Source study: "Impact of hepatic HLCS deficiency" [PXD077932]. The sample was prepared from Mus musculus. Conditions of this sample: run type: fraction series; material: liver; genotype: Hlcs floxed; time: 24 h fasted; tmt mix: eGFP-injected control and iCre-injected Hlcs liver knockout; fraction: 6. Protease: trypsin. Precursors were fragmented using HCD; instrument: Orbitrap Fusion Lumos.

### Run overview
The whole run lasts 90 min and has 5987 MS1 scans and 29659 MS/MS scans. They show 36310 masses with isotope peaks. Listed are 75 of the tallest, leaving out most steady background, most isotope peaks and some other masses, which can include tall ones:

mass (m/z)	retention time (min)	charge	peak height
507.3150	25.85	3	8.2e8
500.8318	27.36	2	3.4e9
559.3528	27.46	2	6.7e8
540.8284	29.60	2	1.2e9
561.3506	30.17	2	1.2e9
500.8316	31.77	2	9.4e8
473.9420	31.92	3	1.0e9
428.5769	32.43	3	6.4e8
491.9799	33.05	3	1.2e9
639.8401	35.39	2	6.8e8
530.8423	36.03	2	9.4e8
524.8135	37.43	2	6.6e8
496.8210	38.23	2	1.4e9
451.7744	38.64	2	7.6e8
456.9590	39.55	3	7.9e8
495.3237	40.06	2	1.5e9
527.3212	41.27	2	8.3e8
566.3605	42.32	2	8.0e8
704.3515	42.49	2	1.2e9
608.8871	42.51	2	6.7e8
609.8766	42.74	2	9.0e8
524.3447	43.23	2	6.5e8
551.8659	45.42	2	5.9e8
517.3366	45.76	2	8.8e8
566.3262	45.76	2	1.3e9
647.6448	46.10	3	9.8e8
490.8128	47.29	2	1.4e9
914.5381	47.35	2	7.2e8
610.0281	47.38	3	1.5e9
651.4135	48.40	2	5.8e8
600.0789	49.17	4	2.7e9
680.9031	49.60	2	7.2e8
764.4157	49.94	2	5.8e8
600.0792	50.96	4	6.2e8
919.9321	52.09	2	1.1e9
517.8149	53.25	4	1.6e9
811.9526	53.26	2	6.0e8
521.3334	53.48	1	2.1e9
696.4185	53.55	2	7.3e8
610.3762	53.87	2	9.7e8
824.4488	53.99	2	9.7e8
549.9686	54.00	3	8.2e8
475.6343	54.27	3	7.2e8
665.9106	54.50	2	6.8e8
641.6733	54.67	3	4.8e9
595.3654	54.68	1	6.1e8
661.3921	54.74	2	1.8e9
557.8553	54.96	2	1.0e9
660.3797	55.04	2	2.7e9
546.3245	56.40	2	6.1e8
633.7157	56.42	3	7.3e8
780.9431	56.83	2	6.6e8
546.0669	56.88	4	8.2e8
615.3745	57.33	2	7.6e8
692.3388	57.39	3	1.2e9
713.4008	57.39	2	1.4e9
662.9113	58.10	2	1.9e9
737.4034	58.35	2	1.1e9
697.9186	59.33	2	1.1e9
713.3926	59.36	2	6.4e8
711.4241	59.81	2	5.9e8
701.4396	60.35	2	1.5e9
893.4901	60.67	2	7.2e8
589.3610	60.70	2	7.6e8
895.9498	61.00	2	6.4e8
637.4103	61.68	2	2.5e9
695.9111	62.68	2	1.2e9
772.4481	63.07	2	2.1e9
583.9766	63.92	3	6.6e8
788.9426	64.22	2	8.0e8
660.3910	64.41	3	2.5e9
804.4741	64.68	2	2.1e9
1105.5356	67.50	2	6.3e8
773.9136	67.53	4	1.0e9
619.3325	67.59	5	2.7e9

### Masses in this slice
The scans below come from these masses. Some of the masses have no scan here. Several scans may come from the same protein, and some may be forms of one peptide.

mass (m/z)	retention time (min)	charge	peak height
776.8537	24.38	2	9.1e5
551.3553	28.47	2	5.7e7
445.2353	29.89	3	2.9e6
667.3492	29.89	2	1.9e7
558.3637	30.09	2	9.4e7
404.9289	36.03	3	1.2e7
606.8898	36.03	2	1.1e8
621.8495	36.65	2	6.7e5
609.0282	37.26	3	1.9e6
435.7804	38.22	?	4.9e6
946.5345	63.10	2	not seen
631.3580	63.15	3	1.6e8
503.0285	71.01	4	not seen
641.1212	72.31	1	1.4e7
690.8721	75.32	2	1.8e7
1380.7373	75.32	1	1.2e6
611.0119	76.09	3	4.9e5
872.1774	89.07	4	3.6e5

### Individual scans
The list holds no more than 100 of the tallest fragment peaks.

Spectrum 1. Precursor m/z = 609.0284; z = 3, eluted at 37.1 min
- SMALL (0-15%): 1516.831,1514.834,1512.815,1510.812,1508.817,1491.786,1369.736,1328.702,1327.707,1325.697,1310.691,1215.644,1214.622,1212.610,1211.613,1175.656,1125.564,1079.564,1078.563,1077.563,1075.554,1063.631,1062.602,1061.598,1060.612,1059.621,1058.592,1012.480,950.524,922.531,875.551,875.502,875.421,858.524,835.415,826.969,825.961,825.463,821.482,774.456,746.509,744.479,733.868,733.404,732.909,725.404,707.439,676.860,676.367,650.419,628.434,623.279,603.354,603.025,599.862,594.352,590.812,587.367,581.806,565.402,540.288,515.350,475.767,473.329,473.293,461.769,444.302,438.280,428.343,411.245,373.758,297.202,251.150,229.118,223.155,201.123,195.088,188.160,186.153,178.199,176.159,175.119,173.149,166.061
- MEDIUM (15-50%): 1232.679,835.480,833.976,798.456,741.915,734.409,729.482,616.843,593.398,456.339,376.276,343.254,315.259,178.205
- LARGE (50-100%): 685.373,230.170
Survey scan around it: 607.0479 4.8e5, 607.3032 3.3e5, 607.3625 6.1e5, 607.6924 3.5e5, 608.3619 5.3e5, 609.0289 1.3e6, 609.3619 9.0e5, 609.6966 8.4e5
Identified fragments: 195.088: int. HG; 223.155: int. IH-CO; 230.170: intact tag; 251.150: int. IH; 297.202: b3++; 315.259: a1; 343.254: b1; 373.758: y4++; 376.276: y1; 411.245: b6++; 428.343: a2; 438.280: y5++; 456.339: b2; 475.767: b7++; 515.350: y2-NH3; 540.288: b8++; 565.402: a3; 581.806: b9-H2O++; 590.812: b9++; 593.398: b3; 603.025: precursor-H2O+++; 603.354: precursor-NH3+++; 616.843: y9++; 628.434: y3-NH3; 650.419: b4; 676.367: y10-H2O++; 676.860: y10-NH3++; 685.373: y10++; 707.439: b5; 725.404: b11++; 729.482: y4-NH3; 732.909: y11-H2O++; 733.404: y11-NH3++; 741.915: y11++; 746.509: y4; 821.482: b6; 858.524: y5-NH3; 875.551: y5; 922.531: a7; 950.524: b7; 1079.564: b8; 1175.656: y8; 1215.644: y9-NH3; 1232.679: y9; 1369.736: y10
What it could be:
1) [+229.1629]-LIHGGNEETLRK[+229.1629] (almost certain, 99%)
From: Carnitine O-palmitoyltransferase 2, mitochondrial (Cpt2, P52825)

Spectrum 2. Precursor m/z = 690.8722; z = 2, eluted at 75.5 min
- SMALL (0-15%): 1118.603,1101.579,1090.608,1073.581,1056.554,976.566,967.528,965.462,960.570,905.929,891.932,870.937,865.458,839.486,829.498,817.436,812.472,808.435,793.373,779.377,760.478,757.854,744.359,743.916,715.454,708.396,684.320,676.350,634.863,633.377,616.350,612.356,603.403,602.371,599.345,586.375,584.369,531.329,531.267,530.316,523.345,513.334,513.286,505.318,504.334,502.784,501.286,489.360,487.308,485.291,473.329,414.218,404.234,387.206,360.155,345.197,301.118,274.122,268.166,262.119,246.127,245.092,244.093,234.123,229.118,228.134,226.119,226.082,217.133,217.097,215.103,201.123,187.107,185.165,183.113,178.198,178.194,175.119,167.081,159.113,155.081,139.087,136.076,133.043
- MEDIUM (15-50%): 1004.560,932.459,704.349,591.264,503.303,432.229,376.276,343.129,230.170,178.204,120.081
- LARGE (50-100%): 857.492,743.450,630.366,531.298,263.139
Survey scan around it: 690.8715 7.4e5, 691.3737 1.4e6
Identified fragments: 120.081: immonium F; 159.113: int. SV-CO; 187.107: int. SV; 228.134: int. LN; 230.170: intact tag; 234.123: int. NF-CO; 262.119: int. NF; 263.139: y2; 345.197: b1; 360.155: y3-NH3; 404.234: a2; 414.218: b2-H2O; 432.229: b2; 503.303: a3; 513.286: b3-H2O; 531.298: b3; 602.371: a4; 612.356: b4-H2O; 630.366: b4; 715.454: a5; 743.450: b5; 829.498: a6; 839.486: b6-H2O; 857.492: b6; 976.566: a7; 1004.560: b7; 1090.608: a8; 1101.579: b8-NH3; 1118.603: b8
What it could be:
1) [+229.1629]-DSVVLNFNPF (almost certain, 99%)
From: Carnitine O-palmitoyltransferase 2, mitochondrial (Cpt2, P52825)

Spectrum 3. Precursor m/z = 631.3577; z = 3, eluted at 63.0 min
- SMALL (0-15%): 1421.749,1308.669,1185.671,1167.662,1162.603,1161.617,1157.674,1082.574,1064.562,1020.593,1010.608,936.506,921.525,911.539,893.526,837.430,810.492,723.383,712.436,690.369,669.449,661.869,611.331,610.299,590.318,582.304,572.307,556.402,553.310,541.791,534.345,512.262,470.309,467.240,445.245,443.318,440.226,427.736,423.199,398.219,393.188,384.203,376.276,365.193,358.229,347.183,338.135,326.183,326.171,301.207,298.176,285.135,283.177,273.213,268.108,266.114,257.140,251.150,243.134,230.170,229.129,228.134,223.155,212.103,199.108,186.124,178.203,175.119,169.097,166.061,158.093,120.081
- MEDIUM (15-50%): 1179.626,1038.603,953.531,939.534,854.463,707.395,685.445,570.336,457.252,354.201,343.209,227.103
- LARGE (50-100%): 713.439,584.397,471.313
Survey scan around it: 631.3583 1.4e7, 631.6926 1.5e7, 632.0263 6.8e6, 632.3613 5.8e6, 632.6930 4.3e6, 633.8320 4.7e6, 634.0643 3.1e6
Identified fragments: 120.081: immonium F; 158.093: y1-NH3; 169.097: int. PA; 175.119: y1; 199.108: int. EP-CO; 212.103: int. NP; 223.155: int. HL-CO; 227.103: int. EP; 228.134: int. LN; 229.129: y4++; 230.170: intact tag; 243.134: int. LE; 251.150: int. HL; 257.140: int. FH-CO; 273.213: a1; 285.135: int. FH; 301.207: b1; 326.171: int. PEV; 326.183: y3-NH3; 343.209: y3; 354.201: y6++; 358.229: b2; 365.193: int. HLN; 384.203: int. VFH; 398.219: int. FHL; 427.736: y7++; 440.226: y4-NH3; 443.318: a3; 457.252: y4; 471.313: b3; 512.262: int. FHLN; 541.791: y9++; 553.310: y5-NH3; 556.402: a4; 570.336: y5; 584.397: b4; 590.318: y10++; 610.299: int. PEVFH; 661.869: b10++; 685.445: a5; 690.369: y6-NH3; 707.395: y6; 713.439: b5; 723.383: int. PEVFHL; 810.492: b6; 837.430: y7-NH3; 854.463: y7; 911.539: a7; 921.525: b7-H2O; 936.506: y8-NH3; 939.534: b7; 953.531: y8; 1010.608: a8; 1020.593: b8-H2O; 1038.603: b8; 1064.562: y9-H2O; 1082.574: y9; 1157.674: a9; 1161.617: y10-H2O; 1162.603: y10-NH3; 1167.662: b9-H2O; 1179.626: y10; 1185.671: b9; 1308.669: y11; 1421.749: y12
What it could be:
1) [+229.1629]-AGLLEPEVFHLNPAR (almost certain, 99%)
From: Carnitine O-palmitoyltransferase 2, mitochondrial (Cpt2, P52825)

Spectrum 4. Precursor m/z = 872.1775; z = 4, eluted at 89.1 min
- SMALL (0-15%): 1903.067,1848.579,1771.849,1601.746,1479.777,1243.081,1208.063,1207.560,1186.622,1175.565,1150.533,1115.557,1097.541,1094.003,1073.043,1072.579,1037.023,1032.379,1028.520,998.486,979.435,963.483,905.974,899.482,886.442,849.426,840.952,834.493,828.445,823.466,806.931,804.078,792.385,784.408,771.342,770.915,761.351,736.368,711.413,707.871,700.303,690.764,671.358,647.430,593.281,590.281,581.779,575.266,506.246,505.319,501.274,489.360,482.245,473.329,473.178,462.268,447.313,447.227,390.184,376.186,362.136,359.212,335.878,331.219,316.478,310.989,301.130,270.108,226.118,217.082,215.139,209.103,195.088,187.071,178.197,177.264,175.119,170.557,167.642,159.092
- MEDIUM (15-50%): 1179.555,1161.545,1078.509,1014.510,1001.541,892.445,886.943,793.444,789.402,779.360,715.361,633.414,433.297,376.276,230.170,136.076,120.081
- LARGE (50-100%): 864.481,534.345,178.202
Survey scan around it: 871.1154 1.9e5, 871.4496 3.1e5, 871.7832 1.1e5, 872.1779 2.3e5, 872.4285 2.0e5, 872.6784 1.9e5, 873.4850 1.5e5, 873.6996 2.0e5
Identified fragments: 136.076: immonium Y; 159.092: immonium W; 187.071: int. AD; 195.088: int. GH; 209.103: int. AH; 215.139: int. TI; 217.082: int. DT; 230.170: intact tag; 301.130: int. HY; 331.219: a1; 359.212: b1; 376.276: y1; 433.297: y2; 473.178: int. GHYD; 501.274: y7++; 506.246: b2; 534.345: y3; 575.266: b3-H2O; 593.281: b3; 633.414: y4; 707.871: y11++; 715.361: y18+++; 761.351: b4-H2O; 779.360: b4; 789.402: y12++; 793.444: y5; 828.445: b5-CH4SO; 849.426: y13-NH3++; 864.481: y6; 886.442: y14++; 886.943: y14++ iso1; 892.445: b5; 899.482: b6-CH4SO; 963.483: b6; 1001.541: y7; 1014.510: b7-CH4SO; 1028.520: y17-NH3++; 1037.023: y17++; 1072.579: y8; 1078.509: b7; 1094.003: b17++; 1115.557: b8-CH4SO; 1150.533: b18++; 1161.545: b8-H2O; 1179.555: b8; 1186.622: y9; 1207.560: b19++; 1208.063: b19++ iso1; 1243.081: b20++; 1601.746: b12; 1771.849: b14
What it could be:
1) [+229.1629]-EM[+15.9949]SWIADTYASTIGHYDINAHAC[+57.0215]VTGK[+229.1629] (almost certain, 99%)
From: Glutamate dehydrogenase 1, mitochondrial (Glud1, P26443)

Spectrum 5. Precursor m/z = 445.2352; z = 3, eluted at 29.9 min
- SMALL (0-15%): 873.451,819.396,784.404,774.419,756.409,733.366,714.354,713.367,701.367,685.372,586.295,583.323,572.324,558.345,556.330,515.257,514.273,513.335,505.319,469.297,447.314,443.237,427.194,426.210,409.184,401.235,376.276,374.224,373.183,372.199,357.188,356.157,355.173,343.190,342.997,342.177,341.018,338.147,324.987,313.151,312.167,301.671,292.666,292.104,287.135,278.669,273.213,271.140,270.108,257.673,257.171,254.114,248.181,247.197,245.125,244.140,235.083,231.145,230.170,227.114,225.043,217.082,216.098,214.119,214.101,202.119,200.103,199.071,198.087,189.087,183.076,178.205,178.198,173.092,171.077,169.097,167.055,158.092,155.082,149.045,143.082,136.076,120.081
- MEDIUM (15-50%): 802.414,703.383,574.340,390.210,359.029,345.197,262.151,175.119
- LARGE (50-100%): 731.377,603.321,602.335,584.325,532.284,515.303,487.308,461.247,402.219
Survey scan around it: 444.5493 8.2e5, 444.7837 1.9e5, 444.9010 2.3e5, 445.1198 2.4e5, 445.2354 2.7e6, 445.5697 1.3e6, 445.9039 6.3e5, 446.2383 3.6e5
Identified fragments: 143.082: int. AA; 158.092: y1-NH3; 175.119: y1; 189.087: int. SE-CO; 198.087: int. QS-H2O; 199.071: int. SE-H2O; 200.103: int. AQ; 214.119: int. AAA; 216.098: int. QS; 217.082: int. SE; 230.170: intact tag; 244.140: y2-H2O; 245.125: y2-NH3; 262.151: y2; 271.140: int. AAQ; 287.135: int. AQS; 342.177: int. AAAQ; 345.197: b1; 372.199: y3-H2O; 373.183: y3-NH3; 374.224: a2; 390.210: y3; 402.219: b2; 443.237: y4-H2O; 461.247: y4; 487.308: a3; 514.273: y5-H2O; 515.257: y5-NH3; 515.303: b3; 532.284: y5; 574.340: a4; 584.325: b4-H2O; 586.295: y6-NH3; 602.335: b4; 603.321: y6; 703.383: a5; 713.367: b5-H2O; 714.354: y7-H2O; 731.377: b5; 774.419: a6; 784.404: b6-H2O; 802.414: b6; 819.396: y8; 873.451: b7
What it could be:
1) [+229.1629]-DGLSEAAAQSR (almost certain, 99%)
From: Bifunctional coenzyme A synthase (Coasy, Q9DBL7)

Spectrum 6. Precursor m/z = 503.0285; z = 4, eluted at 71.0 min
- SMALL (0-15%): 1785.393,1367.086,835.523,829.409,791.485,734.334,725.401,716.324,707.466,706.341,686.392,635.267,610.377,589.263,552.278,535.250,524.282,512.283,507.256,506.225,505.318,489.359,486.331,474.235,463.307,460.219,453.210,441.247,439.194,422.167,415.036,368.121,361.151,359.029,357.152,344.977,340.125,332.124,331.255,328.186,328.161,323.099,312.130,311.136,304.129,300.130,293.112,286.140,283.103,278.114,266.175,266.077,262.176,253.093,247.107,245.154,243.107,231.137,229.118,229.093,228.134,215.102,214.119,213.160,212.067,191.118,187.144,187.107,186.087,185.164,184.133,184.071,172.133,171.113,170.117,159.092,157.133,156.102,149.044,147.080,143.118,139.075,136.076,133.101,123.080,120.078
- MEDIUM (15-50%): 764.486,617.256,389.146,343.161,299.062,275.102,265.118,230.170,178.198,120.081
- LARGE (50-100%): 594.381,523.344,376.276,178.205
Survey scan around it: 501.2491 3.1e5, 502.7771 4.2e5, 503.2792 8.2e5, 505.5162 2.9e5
Identified fragments: 120.081: immonium F; 136.076: immonium Y; 143.118: int. GL-CO; 171.113: int. GL; 185.164: int. VL-CO; 186.087: int. NA; 187.107: int. DV-CO; 213.160: int. VL; 214.119: int. VN; 215.102: int. DV; 228.134: int. GGL; 229.093: int. NN; 229.118: int. LD; 230.170: intact tag; 243.107: int. NAG; 262.176: y2++; 265.118: a2; 275.102: b2-H2O; 278.114: int. YGG; 286.140: int. GLD; 293.112: b2; 300.130: int. NNA; 328.161: int. VNN; 328.186: int. LDV; 332.124: b3-H2O; 343.161: int. GGLD; 357.152: int. NNAG; 376.276: y1; 389.146: b4-H2O; 441.247: int. LVNN; 523.344: y2; 594.381: y3; 617.256: b6-H2O; 635.267: b6; 706.341: a7; 707.466: y4; 716.324: b7-H2O; 734.334: b7; 764.486: y5; 829.409: b8-H2O; 835.523: y6
What it could be:
1) EYGGLDVLVNNAGIAFK[+229.1629] (almost certain, 99%)
From: Carbonyl reductase [NADPH] 1 (Cbr1, P48758)

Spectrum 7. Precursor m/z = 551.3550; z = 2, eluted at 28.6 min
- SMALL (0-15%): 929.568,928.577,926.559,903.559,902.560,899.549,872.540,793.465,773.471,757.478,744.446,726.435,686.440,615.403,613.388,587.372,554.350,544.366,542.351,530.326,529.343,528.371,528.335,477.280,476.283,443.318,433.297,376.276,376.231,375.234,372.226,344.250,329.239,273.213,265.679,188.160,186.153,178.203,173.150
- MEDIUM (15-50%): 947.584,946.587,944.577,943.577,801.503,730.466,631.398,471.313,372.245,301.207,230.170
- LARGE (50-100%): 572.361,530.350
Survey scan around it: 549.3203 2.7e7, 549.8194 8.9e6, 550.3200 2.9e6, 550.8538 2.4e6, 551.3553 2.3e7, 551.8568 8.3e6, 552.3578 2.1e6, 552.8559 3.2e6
Identified fragments: 230.170: intact tag; 273.213: a1; 301.207: b1; 344.250: a2; 372.245: b2; 376.276: y1; 433.297: y2; 443.318: a3; 471.313: b3; 530.350: y3; 542.351: precursor-H2O++; 544.366: a4; 554.350: b4-H2O; 572.361: b4; 613.388: y4-H2O; 631.398: y4; 726.435: b6; 730.466: y5; 801.503: y6
What it could be:
1) [+229.1629]-AAVTPGK[+229.1629] (almost certain, 99%)
From: Nucleolin (Ncl, P09405)

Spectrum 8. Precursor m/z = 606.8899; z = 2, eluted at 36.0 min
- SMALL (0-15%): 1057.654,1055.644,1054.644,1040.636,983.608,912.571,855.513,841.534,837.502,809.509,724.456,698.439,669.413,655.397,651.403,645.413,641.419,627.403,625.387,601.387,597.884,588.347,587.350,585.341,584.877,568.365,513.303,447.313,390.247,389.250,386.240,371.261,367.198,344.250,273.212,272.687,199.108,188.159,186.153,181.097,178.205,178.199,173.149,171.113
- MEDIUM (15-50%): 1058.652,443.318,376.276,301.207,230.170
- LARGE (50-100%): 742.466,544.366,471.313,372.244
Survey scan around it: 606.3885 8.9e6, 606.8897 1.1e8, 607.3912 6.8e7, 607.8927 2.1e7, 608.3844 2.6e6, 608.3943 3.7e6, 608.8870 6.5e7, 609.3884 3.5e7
Identified fragments: 171.113: int. AV; 181.097: int. PT-H2O; 199.108: int. PT; 230.170: intact tag; 273.212: a1; 301.207: b1; 344.250: a2; 367.198: int. PTPA; 372.244: b2; 376.276: y1; 443.318: a3; 447.313: y2; 471.313: b3; 544.366: y3; 568.365: b4; 597.884: precursor-H2O++; 627.403: y4-H2O; 641.419: a5; 645.413: y4; 651.403: b5-H2O; 669.413: b5; 724.456: y5-H2O; 742.466: y5; 809.509: a7; 837.502: b7; 841.534: y6; 912.571: y7
What it could be:
1) [+229.1629]-AAVPTPAK[+229.1629] (almost certain, 99%)
From: Nucleolin (Ncl, P09405)

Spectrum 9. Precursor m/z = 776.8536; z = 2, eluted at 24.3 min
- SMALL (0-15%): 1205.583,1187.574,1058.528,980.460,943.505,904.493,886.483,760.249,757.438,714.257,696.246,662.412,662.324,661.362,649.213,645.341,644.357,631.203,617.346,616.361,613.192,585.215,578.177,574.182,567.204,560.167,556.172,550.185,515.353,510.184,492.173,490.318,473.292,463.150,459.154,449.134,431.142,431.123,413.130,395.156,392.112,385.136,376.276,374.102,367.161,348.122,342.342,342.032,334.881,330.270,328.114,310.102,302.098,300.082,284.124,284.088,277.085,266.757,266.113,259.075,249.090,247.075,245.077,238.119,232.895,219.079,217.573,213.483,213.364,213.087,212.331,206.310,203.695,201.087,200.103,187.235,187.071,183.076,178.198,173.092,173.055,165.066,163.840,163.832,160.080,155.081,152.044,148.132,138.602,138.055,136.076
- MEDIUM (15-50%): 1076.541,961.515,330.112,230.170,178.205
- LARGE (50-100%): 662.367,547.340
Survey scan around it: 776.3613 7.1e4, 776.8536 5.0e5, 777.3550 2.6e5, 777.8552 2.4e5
Identified fragments: 173.055: int. DG; 173.092: a2; 183.076: b2-H2O; 187.071: int. GE; 201.087: b2; 219.079: int. AM[+15.9949]; 230.170: intact tag; 245.077: int. ED; 249.090: int. M[+15.9949]E-CO; 259.075: int. M[+15.9949]E-H2O; 277.085: int. M[+15.9949]E; 284.088: int. EDG-H2O; 284.124: b3-CH4SO; 302.098: int. EDG; 330.112: b3-H2O; 348.122: b3; 374.102: int. M[+15.9949]ED-H2O; 376.276: y1; 392.112: int. M[+15.9949]ED; 431.142: int. EDGE; 449.134: int. M[+15.9949]EDG; 459.154: b4-H2O; 463.150: int. AM[+15.9949]ED; 473.292: y2-NH3; 490.318: y2; 547.340: y3; 574.182: b5-H2O; 585.215: b6-CH4SO; 631.203: b6-H2O; 644.357: y4-H2O; 645.341: y4-NH3; 649.213: b6; 662.367: y4; 714.257: b7-CH4SO; 757.438: y5-H2O; 760.249: b7-H2O; 886.483: y6-H2O; 904.493: y6; 943.505: y7-H2O; 961.515: y7; 1058.528: y8-H2O; 1076.541: y8; 1187.574: y9-H2O; 1205.583: y9
What it could be:
1) EAM[+15.9949]EDGEIDGNK[+229.1629] (almost certain, 99%)
From: Nucleolin (Ncl, P09405)

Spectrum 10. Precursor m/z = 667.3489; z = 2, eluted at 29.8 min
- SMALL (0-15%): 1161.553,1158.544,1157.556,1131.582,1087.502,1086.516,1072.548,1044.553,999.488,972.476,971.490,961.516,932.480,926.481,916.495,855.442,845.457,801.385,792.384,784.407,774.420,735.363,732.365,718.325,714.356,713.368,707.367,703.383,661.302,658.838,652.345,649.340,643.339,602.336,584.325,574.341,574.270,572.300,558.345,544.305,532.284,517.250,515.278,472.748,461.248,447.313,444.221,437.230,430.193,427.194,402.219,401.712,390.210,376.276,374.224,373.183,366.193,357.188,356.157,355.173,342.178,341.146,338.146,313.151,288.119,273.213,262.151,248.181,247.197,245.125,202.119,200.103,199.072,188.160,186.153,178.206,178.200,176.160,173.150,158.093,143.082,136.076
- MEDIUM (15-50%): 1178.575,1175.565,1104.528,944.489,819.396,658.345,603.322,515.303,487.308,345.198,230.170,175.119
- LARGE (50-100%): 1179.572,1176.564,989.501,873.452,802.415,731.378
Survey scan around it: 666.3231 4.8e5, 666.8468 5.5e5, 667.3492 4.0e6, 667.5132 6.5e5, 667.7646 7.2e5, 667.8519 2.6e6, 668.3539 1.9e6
Same neutral mass as scan 5, at another charge and at about the same time. The peaks in common include scan 5's b7, y1, y2, y3, y4, y5, y6 and y8.
Identified fragments: 143.082: int. AA; 158.093: y1-NH3; 175.119: y1; 200.103: int. AQ; 230.170: intact tag; 245.125: y2-NH3; 262.151: y2; 288.119: int. SEA; 342.178: int. AAAQ; 345.198: b1; 373.183: y3-NH3; 374.224: a2; 390.210: y3; 402.219: b2; 444.221: y4-NH3; 461.248: y4; 487.308: a3; 515.303: b3; 532.284: y5; 574.341: a4; 584.325: b4-H2O; 602.336: b4; 603.322: y6; 658.345: precursor-H2O++; 658.838: precursor-NH3++; 703.383: a5; 713.368: b5-H2O; 714.356: y7-H2O; 731.378: b5; 732.365: y7; 774.420: a6; 784.407: b6-H2O; 801.385: y8-H2O; 802.415: b6; 819.396: y8; 845.457: a7; 855.442: b7-H2O; 873.452: b7; 916.495: a8; 926.481: b8-H2O; 932.480: y9; 944.489: b8; 971.490: y10-H2O; 972.476: y10-NH3; 989.501: y10; 1044.553: a9; 1072.548: b9
What it could be:
1) [+229.1629]-DGLSEAAAQSR (almost certain, 99%)
From: Bifunctional coenzyme A synthase (Coasy, Q9DBL7)

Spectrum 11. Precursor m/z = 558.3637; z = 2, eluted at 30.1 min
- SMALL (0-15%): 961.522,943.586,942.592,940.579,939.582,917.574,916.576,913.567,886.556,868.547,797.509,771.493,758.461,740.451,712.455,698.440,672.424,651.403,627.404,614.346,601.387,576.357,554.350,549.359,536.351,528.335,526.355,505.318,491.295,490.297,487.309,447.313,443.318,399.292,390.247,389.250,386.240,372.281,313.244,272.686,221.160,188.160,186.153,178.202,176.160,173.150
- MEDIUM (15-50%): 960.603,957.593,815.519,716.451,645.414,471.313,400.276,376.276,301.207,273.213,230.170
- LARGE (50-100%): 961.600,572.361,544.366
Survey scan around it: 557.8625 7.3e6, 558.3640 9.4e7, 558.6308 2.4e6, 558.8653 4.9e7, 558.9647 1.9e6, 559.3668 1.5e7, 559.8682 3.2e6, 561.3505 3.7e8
Identified fragments: 230.170: intact tag; 273.213: a1; 301.207: b1; 372.281: a2; 376.276: y1; 400.276: b2; 443.318: a3; 447.313: y2; 471.313: b3; 526.355: y3-H2O; 544.366: y3; 549.359: precursor-H2O++; 554.350: b4-H2O; 572.361: b4; 627.404: y4-H2O; 645.414: y4; 651.403: b5-H2O; 698.440: y5-H2O; 712.455: a6; 716.451: y5; 740.451: b6; 797.509: y6-H2O; 815.519: y6
What it could be:
1) [+229.1629]-AVATPAK[+229.1629] (almost certain, 99%)
From: Nucleolin (Ncl, P09405)

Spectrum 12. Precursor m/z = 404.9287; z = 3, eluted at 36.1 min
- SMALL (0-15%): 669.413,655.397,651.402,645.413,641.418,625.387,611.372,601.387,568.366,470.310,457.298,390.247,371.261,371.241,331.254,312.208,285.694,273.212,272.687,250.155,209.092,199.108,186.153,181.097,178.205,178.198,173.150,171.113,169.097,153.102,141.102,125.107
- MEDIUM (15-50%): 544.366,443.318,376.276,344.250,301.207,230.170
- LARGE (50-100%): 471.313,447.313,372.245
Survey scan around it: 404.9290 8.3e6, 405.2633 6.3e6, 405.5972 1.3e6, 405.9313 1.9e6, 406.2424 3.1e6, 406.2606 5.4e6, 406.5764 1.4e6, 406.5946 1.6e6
The same neutral mass as scan 8, at another charge and at about the same time. Shared peaks include scan 8's b2, b3, b4, b5, y1, y2, y3 and y4.
Identified fragments: 141.102: int. PA-CO; 169.097: int. PA; 171.113: int. AV; 181.097: int. PT-H2O; 199.108: int. PT; 230.170: intact tag; 272.687: y3++; 273.212: a1; 301.207: b1; 344.250: a2; 372.245: b2; 376.276: y1; 443.318: a3; 447.313: y2; 471.313: b3; 544.366: y3; 568.366: b4; 641.418: a5; 645.413: y4; 651.402: b5-H2O; 669.413: b5
What it could be:
1) [+229.1629]-AAVPTPAK[+229.1629] (almost certain, 99%)
From: Nucleolin (Ncl, P09405)

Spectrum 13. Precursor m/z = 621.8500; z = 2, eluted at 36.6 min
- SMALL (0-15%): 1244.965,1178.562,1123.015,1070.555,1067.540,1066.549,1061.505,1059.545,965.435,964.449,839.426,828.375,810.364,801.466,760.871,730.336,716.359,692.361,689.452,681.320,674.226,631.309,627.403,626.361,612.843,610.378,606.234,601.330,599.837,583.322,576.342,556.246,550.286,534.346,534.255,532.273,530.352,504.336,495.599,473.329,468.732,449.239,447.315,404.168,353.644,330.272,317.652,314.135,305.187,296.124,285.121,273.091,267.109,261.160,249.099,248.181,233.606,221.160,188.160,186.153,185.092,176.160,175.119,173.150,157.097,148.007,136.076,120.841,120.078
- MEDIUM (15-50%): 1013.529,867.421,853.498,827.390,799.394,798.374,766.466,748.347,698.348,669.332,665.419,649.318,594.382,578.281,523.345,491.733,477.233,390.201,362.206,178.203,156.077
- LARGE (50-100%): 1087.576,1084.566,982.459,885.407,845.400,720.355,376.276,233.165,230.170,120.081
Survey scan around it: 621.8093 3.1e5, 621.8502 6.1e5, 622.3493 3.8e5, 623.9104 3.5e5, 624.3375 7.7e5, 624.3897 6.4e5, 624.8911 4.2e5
Identified fragments: 120.081: immonium F; 230.170: intact tag; 362.206: a1; 376.276: y1; 390.201: b1; 449.239: a2; 477.233: b2; 523.345: y2; 550.286: a3; 578.281: b3; 594.382: y3; 612.843: precursor-H2O++; 631.309: b4-H2O; 649.318: b4; 665.419: y4; 692.361: a5; 720.355: b5; 766.466: y5; 839.426: a6; 853.498: y6; 867.421: b6
What it could be:
1) [+229.1629]-C[+57.0215]STAAFK[+229.1629] (almost certain, 99%)
From: Carnitine O-palmitoyltransferase 2, mitochondrial (Cpt2, P52825)

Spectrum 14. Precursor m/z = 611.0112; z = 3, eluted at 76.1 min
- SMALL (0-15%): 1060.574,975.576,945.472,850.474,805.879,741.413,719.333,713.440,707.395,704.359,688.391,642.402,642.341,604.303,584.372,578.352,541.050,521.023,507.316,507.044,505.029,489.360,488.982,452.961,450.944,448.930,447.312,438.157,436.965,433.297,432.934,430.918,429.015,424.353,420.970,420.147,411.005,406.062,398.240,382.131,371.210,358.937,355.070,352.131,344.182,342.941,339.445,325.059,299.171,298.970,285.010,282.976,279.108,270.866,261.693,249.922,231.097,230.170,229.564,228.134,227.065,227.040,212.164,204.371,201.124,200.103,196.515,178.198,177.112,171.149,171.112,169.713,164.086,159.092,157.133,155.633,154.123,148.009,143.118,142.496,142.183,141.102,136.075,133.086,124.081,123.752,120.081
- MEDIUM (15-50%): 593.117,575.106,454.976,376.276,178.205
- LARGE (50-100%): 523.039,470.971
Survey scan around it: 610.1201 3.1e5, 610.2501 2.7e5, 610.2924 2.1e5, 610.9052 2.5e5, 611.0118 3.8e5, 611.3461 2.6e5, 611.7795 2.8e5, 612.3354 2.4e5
Identified fragments: 143.118: a2; 171.112: b2; 228.134: b3; 230.170: intact tag; 299.171: b4; 376.276: y1; 398.240: b5; 507.316: y2; 578.352: y3; 707.395: y4; 741.413: b8
What it could be:
1) VAGAVTELIQAAEAMK[+229.1629] (highly likely, 90%)
From: Talin-2 (Tln2, Q71LX4)

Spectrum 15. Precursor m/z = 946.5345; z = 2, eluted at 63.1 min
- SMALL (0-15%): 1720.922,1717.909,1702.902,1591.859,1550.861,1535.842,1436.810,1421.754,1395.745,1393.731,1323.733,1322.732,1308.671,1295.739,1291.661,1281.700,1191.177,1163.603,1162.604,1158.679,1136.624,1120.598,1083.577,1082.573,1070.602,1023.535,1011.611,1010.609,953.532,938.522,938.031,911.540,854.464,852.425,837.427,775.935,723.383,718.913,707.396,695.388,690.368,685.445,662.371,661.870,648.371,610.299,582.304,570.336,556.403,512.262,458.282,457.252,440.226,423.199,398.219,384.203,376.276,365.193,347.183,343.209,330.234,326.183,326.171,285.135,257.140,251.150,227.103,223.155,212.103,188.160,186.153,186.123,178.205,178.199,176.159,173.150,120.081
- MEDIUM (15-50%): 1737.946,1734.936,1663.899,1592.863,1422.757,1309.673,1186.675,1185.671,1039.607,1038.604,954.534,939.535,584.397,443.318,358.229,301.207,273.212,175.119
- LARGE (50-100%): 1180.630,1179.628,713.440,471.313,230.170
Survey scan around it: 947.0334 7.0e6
The same neutral mass as scan 3, at another charge and at about the same time. The peaks in common include that scan's y5, y6, y7, y8, y9, y10, y11 and y12.
Identified fragments: 120.081: immonium F; 175.119: y1; 212.103: int. NP; 223.155: int. HL-CO; 227.103: int. EP; 230.170: intact tag; 251.150: int. HL; 257.140: int. FH-CO; 273.212: a1; 285.135: int. FH; 301.207: b1; 326.171: int. PEV; 326.183: y3-NH3; 330.234: a2; 343.209: y3; 358.229: b2; 365.193: int. HLN; 384.203: int. VFH; 398.219: int. FHL; 440.226: y4-NH3; 443.318: a3; 457.252: y4; 471.313: b3; 512.262: int. FHLN; 556.403: a4; 570.336: y5; 584.397: b4; 610.299: int. PEVFH; 661.870: b10++; 685.445: a5; 690.368: y6-NH3; 707.396: y6; 713.440: b5; 723.383: int. PEVFHL; 854.464: y7; 911.540: a7; 939.535: b7; 953.532: y8; 1010.609: a8; 1011.611: a8 iso1; 1038.604: b8; 1039.607: b8 iso1; 1082.573: y9; 1083.577: y9 iso1; 1162.604: y10-NH3; 1163.603: y10-NH3 iso1; 1179.628: y10; 1185.671: b9; 1308.671: y11; 1322.732: b10; 1421.754: y12; 1591.859: y14
What it could be:
1) [+229.1629]-AGLLEPEVFHLNPAR (almost certain, 99%)
From: Carnitine O-palmitoyltransferase 2, mitochondrial (Cpt2, P52825)

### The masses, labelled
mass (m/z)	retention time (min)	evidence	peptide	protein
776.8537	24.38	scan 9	EAM[+15.9949]EDGEIDGNK[+229.1629]	Ncl
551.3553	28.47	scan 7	[+229.1629]-AAVTPGK[+229.1629]	Ncl
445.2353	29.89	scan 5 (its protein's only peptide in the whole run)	[+229.1629]-DGLSEAAAQSR	Coasy (rests on one peptide)
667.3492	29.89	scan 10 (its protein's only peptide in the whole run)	[+229.1629]-DGLSEAAAQSR	Coasy (rests on one peptide)
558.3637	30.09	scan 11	[+229.1629]-AVATPAK[+229.1629]	Ncl
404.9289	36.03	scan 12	[+229.1629]-AAVPTPAK[+229.1629]	Ncl
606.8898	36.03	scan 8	[+229.1629]-AAVPTPAK[+229.1629]	Ncl
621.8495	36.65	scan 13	[+229.1629]-C[+57.0215]STAAFK[+229.1629]	Cpt2
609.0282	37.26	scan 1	[+229.1629]-LIHGGNEETLRK[+229.1629]	Cpt2
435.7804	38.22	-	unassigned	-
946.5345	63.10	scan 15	[+229.1629]-AGLLEPEVFHLNPAR	Cpt2
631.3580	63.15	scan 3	[+229.1629]-AGLLEPEVFHLNPAR	Cpt2
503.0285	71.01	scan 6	EYGGLDVLVNNAGIAFK[+229.1629]	Cbr1
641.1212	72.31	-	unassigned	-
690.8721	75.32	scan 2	[+229.1629]-DSVVLNFNPF	Cpt2
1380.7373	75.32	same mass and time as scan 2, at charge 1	[+229.1629]-DSVVLNFNPF	Cpt2
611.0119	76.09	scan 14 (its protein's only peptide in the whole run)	VAGAVTELIQAAEAMK[+229.1629]	Tln2 (rests on one peptide)
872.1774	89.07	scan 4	[+229.1629]-EM[+15.9949]SWIADTYASTIGHYDINAHAC[+57.0215]VTGK[+229.1629]	Glud1

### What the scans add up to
- Scans 1, 2, 3, 13 and 15: 4 peptides of Carnitine O-palmitoyltransferase 2, mitochondrial (Cpt2, P52825). These scans cover residues 125-134, 168-182, 306-317 and 489-495 of its 658 residues.
- Scans 7, 8, 9, 11 and 12: 4 peptides of Nucleolin (Ncl, P09405). These scans cover residues 72-79, 81-87, 89-95 and 625-636 of its 707 residues.